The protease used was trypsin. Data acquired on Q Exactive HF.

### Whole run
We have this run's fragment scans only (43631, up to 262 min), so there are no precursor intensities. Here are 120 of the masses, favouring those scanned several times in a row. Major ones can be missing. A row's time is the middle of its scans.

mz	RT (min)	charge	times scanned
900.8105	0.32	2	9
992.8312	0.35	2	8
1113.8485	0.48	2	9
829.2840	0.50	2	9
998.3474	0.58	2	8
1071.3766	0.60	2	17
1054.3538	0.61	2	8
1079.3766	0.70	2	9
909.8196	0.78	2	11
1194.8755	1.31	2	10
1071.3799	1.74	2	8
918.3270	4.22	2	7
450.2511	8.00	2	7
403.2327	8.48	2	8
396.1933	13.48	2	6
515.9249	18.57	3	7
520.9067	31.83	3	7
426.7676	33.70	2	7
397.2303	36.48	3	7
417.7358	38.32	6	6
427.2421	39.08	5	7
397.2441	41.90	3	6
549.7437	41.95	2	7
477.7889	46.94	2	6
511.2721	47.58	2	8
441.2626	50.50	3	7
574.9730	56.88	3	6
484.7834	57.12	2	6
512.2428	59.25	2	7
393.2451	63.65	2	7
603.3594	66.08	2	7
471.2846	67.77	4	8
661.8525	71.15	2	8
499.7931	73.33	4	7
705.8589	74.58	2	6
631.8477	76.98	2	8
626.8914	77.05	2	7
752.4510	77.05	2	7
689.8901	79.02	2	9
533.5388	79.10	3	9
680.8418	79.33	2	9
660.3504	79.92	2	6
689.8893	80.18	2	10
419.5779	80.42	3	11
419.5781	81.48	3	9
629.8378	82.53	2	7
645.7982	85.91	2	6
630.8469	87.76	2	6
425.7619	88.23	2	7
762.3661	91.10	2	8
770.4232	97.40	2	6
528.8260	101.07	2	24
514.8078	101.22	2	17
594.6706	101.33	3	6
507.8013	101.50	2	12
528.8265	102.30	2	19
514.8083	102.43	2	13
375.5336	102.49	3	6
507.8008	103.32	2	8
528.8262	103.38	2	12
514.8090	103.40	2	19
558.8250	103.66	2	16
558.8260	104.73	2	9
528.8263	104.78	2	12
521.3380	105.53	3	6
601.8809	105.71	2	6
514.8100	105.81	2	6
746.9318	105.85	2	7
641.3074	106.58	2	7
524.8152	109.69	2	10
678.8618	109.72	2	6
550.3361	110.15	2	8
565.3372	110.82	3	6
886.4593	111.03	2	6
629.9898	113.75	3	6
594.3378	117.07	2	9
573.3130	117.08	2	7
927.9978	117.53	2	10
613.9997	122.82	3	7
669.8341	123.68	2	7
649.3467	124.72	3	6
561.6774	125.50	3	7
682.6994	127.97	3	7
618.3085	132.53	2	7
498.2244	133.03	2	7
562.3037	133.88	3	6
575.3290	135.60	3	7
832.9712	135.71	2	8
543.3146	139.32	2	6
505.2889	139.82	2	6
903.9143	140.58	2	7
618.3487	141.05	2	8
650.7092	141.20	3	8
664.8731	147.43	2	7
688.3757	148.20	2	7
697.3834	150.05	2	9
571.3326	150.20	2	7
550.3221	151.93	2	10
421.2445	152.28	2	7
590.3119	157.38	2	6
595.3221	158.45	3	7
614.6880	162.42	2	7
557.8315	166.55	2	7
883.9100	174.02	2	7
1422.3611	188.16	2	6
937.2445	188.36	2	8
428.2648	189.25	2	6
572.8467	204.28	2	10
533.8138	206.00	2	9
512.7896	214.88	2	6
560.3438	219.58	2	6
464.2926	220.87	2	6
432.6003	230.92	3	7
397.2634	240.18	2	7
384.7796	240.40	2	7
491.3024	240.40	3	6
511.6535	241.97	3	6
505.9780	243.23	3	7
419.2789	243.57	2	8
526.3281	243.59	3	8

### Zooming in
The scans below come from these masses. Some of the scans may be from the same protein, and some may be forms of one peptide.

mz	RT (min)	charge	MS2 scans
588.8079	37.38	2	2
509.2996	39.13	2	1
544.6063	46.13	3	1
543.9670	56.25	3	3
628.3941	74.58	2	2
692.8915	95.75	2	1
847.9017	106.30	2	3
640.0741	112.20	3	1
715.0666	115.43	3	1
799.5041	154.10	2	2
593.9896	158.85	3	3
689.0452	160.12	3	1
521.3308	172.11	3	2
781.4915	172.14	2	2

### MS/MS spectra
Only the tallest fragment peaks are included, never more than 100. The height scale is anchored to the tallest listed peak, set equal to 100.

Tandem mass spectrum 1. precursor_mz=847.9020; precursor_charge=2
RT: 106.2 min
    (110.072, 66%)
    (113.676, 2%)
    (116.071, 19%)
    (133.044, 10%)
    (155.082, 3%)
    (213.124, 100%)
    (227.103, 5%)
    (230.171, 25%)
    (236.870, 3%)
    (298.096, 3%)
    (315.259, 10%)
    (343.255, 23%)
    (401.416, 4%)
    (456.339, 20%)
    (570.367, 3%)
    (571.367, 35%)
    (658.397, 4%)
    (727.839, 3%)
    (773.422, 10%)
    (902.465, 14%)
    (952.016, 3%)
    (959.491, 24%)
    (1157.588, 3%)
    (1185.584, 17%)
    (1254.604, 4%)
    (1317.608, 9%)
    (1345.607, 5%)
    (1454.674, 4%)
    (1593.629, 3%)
Labelled peaks: 116.071 -> y1; 213.124 -> y2; 343.255 -> b1; 456.339 -> b2; 571.367 -> b3; 658.397 -> b4; 773.422 -> b5; 902.465 -> b6; 959.491 -> b7; 1185.584 -> b9; 1345.607 -> b10; 315.259 -> a1; 1157.588 -> a9; 155.082 -> int GP; 227.103 -> int PE; 298.096 -> int C(cam)H; 110.072 -> H immonium; 133.044 -> C(cam) immonium; 230.171 -> cleaved tag
Matches:
- (tmt)-IIDSDEGPEC(cam)HPP (prob. 99%)

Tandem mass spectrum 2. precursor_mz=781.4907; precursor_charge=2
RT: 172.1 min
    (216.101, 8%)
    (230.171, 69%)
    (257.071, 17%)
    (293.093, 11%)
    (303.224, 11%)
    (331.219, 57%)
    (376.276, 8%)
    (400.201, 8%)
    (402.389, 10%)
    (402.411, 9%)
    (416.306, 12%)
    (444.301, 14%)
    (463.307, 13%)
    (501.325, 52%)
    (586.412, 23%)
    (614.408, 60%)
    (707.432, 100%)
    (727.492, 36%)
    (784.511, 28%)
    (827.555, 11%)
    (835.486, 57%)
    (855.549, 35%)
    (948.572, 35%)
Labelled peaks: 376.276 -> y1; 463.307 -> y2; 707.432 -> y4; 835.486 -> y6; 948.572 -> y7; 331.219 -> b1; 444.301 -> b2; 501.325 -> b3; 614.408 -> b4; 727.492 -> b5; 784.511 -> b6; 855.549 -> b7; 303.224 -> a1; 416.306 -> a2; 586.412 -> a4; 827.555 -> a7; 230.171 -> cleaved tag
Matches:
- (tmt)-TIGIIGAPFSK(tmt) (prob. 99%)

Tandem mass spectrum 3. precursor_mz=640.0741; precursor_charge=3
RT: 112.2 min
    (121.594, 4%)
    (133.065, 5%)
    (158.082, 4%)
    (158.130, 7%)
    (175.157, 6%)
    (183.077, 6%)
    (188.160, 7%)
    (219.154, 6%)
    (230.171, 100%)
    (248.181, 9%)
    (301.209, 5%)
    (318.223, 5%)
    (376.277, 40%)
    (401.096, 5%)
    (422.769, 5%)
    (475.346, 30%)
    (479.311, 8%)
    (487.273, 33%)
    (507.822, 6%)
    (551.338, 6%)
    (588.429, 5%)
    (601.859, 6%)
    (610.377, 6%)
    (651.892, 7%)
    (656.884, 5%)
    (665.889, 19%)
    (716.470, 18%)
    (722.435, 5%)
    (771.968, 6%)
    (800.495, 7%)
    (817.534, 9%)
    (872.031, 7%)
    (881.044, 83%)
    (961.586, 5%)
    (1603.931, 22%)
Labelled peaks: 376.277 -> y1; 475.346 -> y2; 588.429 -> y3; 817.534 -> y5; 961.586 -> y7; 716.470 -> y9^2+; 301.209 -> b1; 487.273 -> b3; 422.769 -> b4^2+; 479.311 -> b5^2+; 507.822 -> b6^2+; 551.338 -> b7^2+; 601.859 -> b8^2+; 665.889 -> b9^2+; 722.435 -> b10^2+; 771.968 -> b11^2+; 656.884 -> b9-H2O^2+; 230.171 -> cleaved tag
Matches:
- (tmt)-AADK(tmt)LGSTQIVK(tmt) (prob. 99%)

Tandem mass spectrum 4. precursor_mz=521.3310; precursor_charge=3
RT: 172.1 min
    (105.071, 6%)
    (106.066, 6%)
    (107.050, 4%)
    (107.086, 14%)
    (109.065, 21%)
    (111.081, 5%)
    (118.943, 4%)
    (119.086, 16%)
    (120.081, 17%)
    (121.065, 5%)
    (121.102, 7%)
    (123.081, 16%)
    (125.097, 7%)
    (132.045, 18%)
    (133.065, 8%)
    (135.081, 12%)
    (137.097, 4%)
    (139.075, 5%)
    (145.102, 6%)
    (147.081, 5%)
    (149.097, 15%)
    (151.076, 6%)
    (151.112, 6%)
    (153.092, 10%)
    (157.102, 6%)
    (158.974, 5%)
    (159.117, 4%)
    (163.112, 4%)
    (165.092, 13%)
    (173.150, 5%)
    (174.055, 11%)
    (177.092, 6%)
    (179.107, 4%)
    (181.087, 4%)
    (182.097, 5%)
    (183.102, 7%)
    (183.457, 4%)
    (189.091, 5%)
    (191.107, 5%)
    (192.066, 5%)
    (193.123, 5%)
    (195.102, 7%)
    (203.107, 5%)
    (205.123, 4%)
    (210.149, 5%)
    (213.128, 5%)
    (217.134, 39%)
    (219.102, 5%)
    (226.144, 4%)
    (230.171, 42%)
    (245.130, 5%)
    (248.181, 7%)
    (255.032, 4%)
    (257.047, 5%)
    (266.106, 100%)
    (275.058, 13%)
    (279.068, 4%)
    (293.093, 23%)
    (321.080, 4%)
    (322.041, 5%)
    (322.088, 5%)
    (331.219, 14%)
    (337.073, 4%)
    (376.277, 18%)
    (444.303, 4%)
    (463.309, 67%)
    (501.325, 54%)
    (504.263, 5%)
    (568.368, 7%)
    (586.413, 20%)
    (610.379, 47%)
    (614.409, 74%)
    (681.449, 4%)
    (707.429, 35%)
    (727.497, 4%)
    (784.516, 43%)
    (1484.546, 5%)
Same neutral mass as scan 2, in a different charge state and at about the same time. The peaks in common include that scan's b2, b3, b4, b5, b6, y1, y2 and y4.
Labelled peaks: 376.277 -> y1; 463.309 -> y2; 610.379 -> y3; 707.429 -> y4; 331.219 -> b1; 444.303 -> b2; 501.325 -> b3; 614.409 -> b4; 727.497 -> b5; 784.516 -> b6; 586.413 -> a4; 120.081 -> F immonium; 230.171 -> cleaved tag
Matches:
- (tmt)-TIGIIGAPFSK(tmt) (prob. 99%)

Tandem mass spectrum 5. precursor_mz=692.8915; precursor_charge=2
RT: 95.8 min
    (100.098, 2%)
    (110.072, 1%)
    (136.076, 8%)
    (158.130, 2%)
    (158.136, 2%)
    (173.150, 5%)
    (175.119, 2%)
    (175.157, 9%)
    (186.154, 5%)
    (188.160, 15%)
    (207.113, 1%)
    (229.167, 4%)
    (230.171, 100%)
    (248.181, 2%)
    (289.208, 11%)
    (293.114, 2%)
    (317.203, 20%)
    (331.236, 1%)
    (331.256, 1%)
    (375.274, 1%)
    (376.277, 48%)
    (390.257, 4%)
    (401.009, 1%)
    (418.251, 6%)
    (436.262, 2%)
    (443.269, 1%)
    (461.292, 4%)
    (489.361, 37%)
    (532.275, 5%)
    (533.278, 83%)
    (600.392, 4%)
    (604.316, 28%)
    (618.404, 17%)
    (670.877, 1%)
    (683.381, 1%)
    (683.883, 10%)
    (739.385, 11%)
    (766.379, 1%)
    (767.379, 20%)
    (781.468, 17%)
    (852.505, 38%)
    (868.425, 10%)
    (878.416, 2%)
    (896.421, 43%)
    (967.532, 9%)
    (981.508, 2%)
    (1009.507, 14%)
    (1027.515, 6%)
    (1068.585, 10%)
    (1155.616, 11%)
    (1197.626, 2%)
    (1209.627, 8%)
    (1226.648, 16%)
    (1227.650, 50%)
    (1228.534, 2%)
Labelled peaks: 376.277 -> y1; 489.361 -> y2; 618.404 -> y3; 781.468 -> y4; 852.505 -> y5; 967.532 -> y6; 1068.585 -> y7; 317.203 -> b1; 418.251 -> b2; 533.278 -> b3; 604.316 -> b4; 767.379 -> b5; 896.421 -> b6; 1009.507 -> b7; 600.392 -> y3-H2O; 878.416 -> b6-H2O; 289.208 -> a1; 390.257 -> a2; 739.385 -> a5; 868.425 -> a6; 981.508 -> a7; 683.883 -> prec-H2O^2+; 293.114 -> int YE; 136.076 -> Y immonium; 230.171 -> cleaved tag
Matches:
- (tmt)-STDAYELK(tmt) (prob. 99%)

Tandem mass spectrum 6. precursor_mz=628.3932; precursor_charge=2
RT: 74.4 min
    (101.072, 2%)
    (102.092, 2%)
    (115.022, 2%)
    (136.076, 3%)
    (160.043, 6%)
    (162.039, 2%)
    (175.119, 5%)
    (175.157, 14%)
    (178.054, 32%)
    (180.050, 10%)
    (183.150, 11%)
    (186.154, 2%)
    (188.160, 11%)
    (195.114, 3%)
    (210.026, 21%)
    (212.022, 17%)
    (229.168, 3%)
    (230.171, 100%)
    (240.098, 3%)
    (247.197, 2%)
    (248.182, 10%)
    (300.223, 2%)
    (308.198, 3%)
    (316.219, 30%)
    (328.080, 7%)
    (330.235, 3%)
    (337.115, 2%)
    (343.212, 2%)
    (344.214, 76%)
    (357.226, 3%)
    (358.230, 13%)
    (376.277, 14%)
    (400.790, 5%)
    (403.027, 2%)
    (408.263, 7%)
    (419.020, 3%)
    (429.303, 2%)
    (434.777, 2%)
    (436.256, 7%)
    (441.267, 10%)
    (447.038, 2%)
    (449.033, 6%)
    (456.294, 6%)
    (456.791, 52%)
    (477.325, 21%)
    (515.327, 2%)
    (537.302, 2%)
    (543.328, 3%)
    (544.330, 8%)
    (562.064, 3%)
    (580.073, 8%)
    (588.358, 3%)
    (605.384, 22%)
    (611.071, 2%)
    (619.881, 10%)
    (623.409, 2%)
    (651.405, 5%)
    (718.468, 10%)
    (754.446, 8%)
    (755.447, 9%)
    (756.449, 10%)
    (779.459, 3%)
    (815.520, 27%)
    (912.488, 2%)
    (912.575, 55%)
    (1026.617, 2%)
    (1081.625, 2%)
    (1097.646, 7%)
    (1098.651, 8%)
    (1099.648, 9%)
Labelled peaks: 376.277 -> y1; 477.325 -> y2; 605.384 -> y3; 718.468 -> y4; 815.520 -> y5; 408.263 -> y5^2+; 912.575 -> y6; 456.791 -> y6^2+; 344.214 -> b1; 441.267 -> b2; 651.405 -> b4; 779.459 -> b5; 588.358 -> y3-NH3; 316.219 -> a1; 623.409 -> a4; 619.881 -> prec-NH3^2+; 195.114 -> int PP; 308.198 -> int PPI; 436.256 -> int PPIQ; 537.302 -> int PPIQT; 101.072 -> Q immonium; 230.171 -> cleaved tag
Matches:
- (tmt)-NPPIQTK(tmt) (prob. 99%)

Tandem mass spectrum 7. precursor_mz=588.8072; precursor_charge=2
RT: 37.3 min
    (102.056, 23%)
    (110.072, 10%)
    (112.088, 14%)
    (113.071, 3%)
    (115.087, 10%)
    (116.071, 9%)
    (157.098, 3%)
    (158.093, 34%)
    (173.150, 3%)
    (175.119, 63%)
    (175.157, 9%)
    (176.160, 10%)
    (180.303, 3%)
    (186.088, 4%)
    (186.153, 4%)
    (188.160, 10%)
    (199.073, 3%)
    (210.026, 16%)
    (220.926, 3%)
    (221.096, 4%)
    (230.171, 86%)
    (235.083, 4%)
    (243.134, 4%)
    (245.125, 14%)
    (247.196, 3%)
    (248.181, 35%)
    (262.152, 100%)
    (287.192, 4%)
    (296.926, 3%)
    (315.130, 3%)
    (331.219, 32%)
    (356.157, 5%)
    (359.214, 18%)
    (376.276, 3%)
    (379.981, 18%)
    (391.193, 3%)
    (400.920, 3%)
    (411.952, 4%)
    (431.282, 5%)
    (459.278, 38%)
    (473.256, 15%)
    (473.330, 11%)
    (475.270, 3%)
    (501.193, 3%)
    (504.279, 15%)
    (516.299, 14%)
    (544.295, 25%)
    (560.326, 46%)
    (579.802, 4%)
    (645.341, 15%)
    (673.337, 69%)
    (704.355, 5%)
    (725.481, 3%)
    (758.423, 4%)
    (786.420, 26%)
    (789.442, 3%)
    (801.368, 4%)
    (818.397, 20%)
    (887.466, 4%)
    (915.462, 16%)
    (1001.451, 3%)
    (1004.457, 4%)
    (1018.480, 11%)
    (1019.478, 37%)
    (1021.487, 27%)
Labelled peaks: 175.119 -> y1; 262.152 -> y2; 391.193 -> y3; 504.279 -> y4; 704.355 -> y6; 818.397 -> y7; 359.214 -> b1; 473.256 -> b2; 544.295 -> b3; 673.337 -> b4; 786.420 -> b5; 915.462 -> b6; 158.093 -> y1-NH3; 245.125 -> y2-NH3; 801.368 -> y7-NH3; 331.219 -> a1; 516.299 -> a3; 645.341 -> a4; 758.423 -> a5; 887.466 -> a6; 579.802 -> prec-H2O^2+; 186.088 -> int NA; 243.134 -> int EL; 315.130 -> int NAE; 102.056 -> E immonium; 112.088 -> R-NH3 immonium; 230.171 -> cleaved tag
Matches:
- (tmt)-ENAELESR (prob. 99%)

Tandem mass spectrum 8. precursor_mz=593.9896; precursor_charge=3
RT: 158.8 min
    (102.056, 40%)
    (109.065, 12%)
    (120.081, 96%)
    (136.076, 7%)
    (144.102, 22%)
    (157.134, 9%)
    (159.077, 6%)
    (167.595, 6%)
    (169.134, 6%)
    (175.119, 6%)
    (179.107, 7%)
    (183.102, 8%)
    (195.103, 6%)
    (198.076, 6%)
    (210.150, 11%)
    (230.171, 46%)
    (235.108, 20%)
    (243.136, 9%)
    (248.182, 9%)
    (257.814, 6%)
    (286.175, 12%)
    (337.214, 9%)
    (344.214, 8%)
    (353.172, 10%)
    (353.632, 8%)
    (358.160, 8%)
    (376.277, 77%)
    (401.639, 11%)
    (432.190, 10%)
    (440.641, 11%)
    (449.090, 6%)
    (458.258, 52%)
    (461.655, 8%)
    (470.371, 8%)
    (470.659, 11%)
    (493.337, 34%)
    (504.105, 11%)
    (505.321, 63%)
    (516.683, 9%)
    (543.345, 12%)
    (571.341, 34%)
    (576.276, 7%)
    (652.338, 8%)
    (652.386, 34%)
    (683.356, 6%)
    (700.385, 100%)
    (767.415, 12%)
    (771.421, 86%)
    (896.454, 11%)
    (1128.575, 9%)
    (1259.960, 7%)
Labelled peaks: 376.277 -> y1; 505.321 -> y2; 652.386 -> y3; 767.415 -> y4; 896.454 -> y5; 344.214 -> b1; 458.258 -> b2; 571.341 -> b3; 700.385 -> b4; 771.421 -> b5; 1128.575 -> b8; 683.356 -> b4-NH3; 543.345 -> a3; 243.136 -> int LE; 358.160 -> int LED; 102.056 -> E immonium; 120.081 -> F immonium; 230.171 -> cleaved tag
Matches:
- (tmt)-NNLEALEDFEK(tmt) (prob. 99%)

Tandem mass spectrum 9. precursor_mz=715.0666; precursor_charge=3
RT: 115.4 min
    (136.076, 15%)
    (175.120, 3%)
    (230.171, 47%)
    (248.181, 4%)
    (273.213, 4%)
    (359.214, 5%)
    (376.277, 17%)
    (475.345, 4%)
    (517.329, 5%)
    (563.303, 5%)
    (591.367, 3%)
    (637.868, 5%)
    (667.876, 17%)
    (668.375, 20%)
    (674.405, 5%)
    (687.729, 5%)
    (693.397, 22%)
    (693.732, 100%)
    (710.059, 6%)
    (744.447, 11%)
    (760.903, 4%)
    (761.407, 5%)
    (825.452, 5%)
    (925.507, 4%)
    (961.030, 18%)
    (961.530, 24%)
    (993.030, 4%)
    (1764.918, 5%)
Labelled peaks: 376.277 -> y1; 475.345 -> y2; 359.214 -> b1; 563.303 -> b3; 517.329 -> b5^2+; 667.876 -> b8^2+; 760.903 -> b10^2+; 744.447 -> y5-CH4SO; 693.397 -> prec-CH4SO^3+; 230.171 -> cleaved tag; 668.375 -> b8^2+ 13C; 693.732 -> prec-CH4SO^3+ 13C; 761.407 -> b10^2+ 13C
Matches:
- (tmt)-EGFLK(tmt)GEDGEM(ox)VK(tmt) with an M+1 precursor (prob. 99%)

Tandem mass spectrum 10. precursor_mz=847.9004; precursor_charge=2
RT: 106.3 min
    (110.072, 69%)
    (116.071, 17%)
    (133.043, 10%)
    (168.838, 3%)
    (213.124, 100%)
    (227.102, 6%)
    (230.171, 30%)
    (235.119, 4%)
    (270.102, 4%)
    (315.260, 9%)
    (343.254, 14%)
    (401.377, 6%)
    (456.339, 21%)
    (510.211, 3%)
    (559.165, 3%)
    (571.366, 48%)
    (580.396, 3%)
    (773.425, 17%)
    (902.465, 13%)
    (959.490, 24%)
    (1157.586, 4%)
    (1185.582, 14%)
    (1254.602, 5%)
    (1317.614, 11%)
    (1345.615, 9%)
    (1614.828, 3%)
The same precursor as scan 1 and at about the same time. Shared peaks include scan 1's b3, b5, b6, b7, b9, b10, y1 and y2.
Labelled peaks: 116.071 -> y1; 213.124 -> y2; 510.211 -> y4; 343.254 -> b1; 456.339 -> b2; 571.366 -> b3; 773.425 -> b5; 902.465 -> b6; 959.490 -> b7; 1185.582 -> b9; 1345.615 -> b10; 315.260 -> a1; 1157.586 -> a9; 1317.614 -> a10; 227.102 -> int PE; 235.119 -> int HP; 110.072 -> H immonium; 133.043 -> C(cam) immonium; 230.171 -> cleaved tag
Matches:
- (tmt)-IIDSDEGPEC(cam)HPP (prob. 99%)

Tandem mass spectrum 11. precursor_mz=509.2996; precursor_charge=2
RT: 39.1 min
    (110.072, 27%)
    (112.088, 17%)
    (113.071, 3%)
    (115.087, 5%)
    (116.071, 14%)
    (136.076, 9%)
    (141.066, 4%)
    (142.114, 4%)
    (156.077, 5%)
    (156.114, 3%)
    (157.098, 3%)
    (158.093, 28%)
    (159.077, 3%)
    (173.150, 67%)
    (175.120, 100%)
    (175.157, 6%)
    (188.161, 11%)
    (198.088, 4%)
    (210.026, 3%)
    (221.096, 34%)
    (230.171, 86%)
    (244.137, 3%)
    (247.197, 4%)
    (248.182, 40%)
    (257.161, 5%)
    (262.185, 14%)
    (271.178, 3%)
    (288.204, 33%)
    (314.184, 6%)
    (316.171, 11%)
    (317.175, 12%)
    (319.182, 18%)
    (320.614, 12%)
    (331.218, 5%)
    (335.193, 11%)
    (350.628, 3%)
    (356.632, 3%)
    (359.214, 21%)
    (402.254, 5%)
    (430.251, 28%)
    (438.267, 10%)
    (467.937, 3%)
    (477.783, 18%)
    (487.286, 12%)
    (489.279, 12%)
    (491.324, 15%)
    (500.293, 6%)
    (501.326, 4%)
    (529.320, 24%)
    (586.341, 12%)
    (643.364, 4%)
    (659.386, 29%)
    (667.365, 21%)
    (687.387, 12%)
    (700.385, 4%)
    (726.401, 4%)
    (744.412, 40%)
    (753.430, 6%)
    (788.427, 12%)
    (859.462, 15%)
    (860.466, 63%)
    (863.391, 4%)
Labelled peaks: 175.120 -> y1; 489.279 -> y5; 659.386 -> y7; 359.214 -> b1; 430.251 -> b2; 529.320 -> b3; 586.341 -> b4; 687.387 -> b5; 744.412 -> b6; 158.093 -> y1-NH3; 257.161 -> y2-NH3; 314.184 -> y3-NH3; 726.401 -> b6-H2O; 331.218 -> a1; 402.254 -> a2; 501.326 -> a3; 500.293 -> prec-H2O^2+; 112.088 -> R-NH3 immonium; 230.171 -> cleaved tag
Matches:
- (tmt)-EAVGTGVR (prob. 85%)
- (tmt)-EAVSQVR (prob. 10%)
More than one sequence is compatible with the scan.

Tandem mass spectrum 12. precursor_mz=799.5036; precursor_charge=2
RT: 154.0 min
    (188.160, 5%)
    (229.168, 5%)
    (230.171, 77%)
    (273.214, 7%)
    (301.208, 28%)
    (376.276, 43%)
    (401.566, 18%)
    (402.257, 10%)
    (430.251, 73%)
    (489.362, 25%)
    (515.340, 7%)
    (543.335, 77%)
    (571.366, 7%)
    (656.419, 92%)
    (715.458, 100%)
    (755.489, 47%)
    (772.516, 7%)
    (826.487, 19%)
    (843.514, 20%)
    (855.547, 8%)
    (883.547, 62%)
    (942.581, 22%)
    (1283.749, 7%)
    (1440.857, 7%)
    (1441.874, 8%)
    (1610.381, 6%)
Labelled peaks: 376.276 -> y1; 489.362 -> y2; 715.458 -> y4; 843.514 -> y5; 942.581 -> y6; 301.208 -> b1; 430.251 -> b2; 543.335 -> b3; 656.419 -> b4; 755.489 -> b5; 883.547 -> b6; 826.487 -> y5-NH3; 273.214 -> a1; 402.257 -> a2; 515.340 -> a3; 855.547 -> a6; 230.171 -> cleaved tag
Matches:
- (tmt)-AELIVQPELK(tmt) (prob. 99%)

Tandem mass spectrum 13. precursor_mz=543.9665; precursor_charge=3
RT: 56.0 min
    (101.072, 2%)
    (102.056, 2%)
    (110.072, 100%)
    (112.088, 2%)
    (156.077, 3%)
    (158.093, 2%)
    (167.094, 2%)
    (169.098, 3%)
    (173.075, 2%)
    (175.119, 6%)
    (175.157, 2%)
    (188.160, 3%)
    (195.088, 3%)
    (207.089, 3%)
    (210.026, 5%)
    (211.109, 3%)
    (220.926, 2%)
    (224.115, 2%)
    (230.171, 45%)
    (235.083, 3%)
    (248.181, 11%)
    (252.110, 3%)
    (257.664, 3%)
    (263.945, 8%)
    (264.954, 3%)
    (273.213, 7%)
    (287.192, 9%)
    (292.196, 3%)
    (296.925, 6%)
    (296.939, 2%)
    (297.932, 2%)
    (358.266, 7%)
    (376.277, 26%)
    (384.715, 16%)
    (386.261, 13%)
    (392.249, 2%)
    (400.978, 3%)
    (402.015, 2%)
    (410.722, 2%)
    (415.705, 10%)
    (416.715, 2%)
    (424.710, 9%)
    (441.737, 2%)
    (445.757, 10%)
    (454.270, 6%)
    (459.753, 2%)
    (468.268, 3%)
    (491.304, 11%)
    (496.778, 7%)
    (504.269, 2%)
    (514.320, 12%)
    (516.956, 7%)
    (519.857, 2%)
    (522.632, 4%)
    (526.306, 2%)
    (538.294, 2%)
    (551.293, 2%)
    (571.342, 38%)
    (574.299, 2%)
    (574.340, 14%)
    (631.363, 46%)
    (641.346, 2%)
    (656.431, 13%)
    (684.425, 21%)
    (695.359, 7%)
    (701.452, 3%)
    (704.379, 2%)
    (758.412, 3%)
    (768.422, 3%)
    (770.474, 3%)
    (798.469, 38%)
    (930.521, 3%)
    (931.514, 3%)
Labelled peaks: 376.277 -> y1; 491.304 -> y2; 695.359 -> y4; 416.715 -> y5^2+; 287.192 -> b1; 386.261 -> b2; 514.320 -> b3; 571.342 -> b4; 684.425 -> b5; 798.469 -> b6; 468.268 -> b7^2+; 496.778 -> b8^2+; 574.340 -> y3-CH4SO; 631.363 -> y4-CH4SO; 768.422 -> y5-CH4SO; 384.715 -> y5-CH4SO^2+; 459.753 -> b7-NH3^2+; 358.266 -> a2; 656.431 -> a5; 770.474 -> a6; 522.632 -> prec-CH4SO^3+; 538.294 -> prec-NH3^3+; 167.094 -> int HG-CO; 195.088 -> int HG; 224.115 -> int NH-CO; 252.110 -> int NH; 101.072 -> Q immonium; 110.072 -> H immonium; 230.171 -> cleaved tag
Matches:
- (tmt)-GVQGLNHGM(ox)DK(tmt) (prob. 99%)

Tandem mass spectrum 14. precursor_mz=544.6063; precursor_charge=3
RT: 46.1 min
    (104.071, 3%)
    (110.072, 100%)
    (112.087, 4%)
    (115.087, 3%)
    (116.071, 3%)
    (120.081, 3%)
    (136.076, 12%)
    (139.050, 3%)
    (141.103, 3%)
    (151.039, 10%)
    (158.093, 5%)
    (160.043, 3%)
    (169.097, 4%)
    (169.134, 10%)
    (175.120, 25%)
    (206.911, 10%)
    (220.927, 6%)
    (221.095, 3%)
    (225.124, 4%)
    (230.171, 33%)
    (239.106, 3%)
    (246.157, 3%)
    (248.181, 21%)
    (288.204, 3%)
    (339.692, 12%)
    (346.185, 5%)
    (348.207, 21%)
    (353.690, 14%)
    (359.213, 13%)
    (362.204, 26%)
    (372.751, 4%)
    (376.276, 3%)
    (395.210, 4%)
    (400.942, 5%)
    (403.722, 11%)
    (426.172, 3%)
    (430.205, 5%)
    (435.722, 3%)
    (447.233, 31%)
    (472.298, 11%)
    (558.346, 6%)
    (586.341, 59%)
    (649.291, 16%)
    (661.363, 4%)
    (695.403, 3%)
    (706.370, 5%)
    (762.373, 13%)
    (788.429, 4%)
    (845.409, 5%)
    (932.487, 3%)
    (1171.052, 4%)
Labelled peaks: 175.120 -> y1; 346.185 -> y3; 447.233 -> y4; 649.291 -> y6; 762.373 -> y7; 359.213 -> b1; 472.298 -> b2; 586.341 -> b3; 362.204 -> b4^2+; 435.722 -> b5^2+; 158.093 -> y1-NH3; 430.205 -> y4-NH3; 845.409 -> y8-CH4SO; 706.370 -> b4-NH3; 353.690 -> b4-NH3^2+; 558.346 -> a3; 110.072 -> H immonium; 112.087 -> R-NH3 immonium; 230.171 -> cleaved tag
Matches:
- (tmt)-ELNHM(ox)LSDTGNR (prob. 99%)

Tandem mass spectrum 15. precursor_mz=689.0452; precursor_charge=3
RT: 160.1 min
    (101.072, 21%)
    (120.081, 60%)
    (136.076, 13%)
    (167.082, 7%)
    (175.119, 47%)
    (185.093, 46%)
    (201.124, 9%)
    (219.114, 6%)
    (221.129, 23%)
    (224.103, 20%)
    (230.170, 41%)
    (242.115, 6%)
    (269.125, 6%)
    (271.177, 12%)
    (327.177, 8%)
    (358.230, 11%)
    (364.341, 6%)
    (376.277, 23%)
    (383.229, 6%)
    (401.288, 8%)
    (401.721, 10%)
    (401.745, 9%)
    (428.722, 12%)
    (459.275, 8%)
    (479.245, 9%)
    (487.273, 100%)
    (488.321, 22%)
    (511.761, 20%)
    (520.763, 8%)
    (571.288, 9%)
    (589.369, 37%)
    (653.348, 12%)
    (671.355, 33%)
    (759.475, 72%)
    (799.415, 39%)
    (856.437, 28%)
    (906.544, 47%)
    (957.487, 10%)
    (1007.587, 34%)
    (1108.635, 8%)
Labelled peaks: 175.119 -> y1; 401.288 -> y3; 488.321 -> y4; 589.369 -> y5; 759.475 -> y7; 906.544 -> y8; 1007.587 -> y9; 1108.635 -> y10; 358.230 -> b1; 487.273 -> b2; 671.355 -> b4; 799.415 -> b5; 856.437 -> b6; 957.487 -> b7; 271.177 -> y2-NH3; 653.348 -> b4-H2O; 459.275 -> a2; 167.082 -> int PS-H2O; 185.093 -> int PS; 201.124 -> int VT; 219.114 -> int FA; 101.072 -> Q immonium; 120.081 -> F immonium; 230.170 -> cleaved tag
Matches:
- (tmt)-QEPSQGTTTFAVTSILR (prob. 99%)

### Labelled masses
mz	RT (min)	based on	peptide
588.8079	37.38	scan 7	(tmt)-ENAELESR
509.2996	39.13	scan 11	(tmt)-EAVGTGVR
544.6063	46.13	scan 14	(tmt)-ELNHM(ox)LSDTGNR
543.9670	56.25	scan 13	(tmt)-GVQGLNHGM(ox)DK(tmt)
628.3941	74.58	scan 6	(tmt)-NPPIQTK(tmt)
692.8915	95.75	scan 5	(tmt)-STDAYELK(tmt)
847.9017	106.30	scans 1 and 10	(tmt)-IIDSDEGPEC(cam)HPP
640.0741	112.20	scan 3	(tmt)-AADK(tmt)LGSTQIVK(tmt)
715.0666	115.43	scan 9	(tmt)-EGFLK(tmt)GEDGEM(ox)VK(tmt) with an M+1 precursor
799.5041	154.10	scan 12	(tmt)-AELIVQPELK(tmt)
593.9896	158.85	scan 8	(tmt)-NNLEALEDFEK(tmt)
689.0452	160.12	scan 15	(tmt)-QEPSQGTTTFAVTSILR
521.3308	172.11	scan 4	(tmt)-TIGIIGAPFSK(tmt)
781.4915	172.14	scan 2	(tmt)-TIGIIGAPFSK(tmt)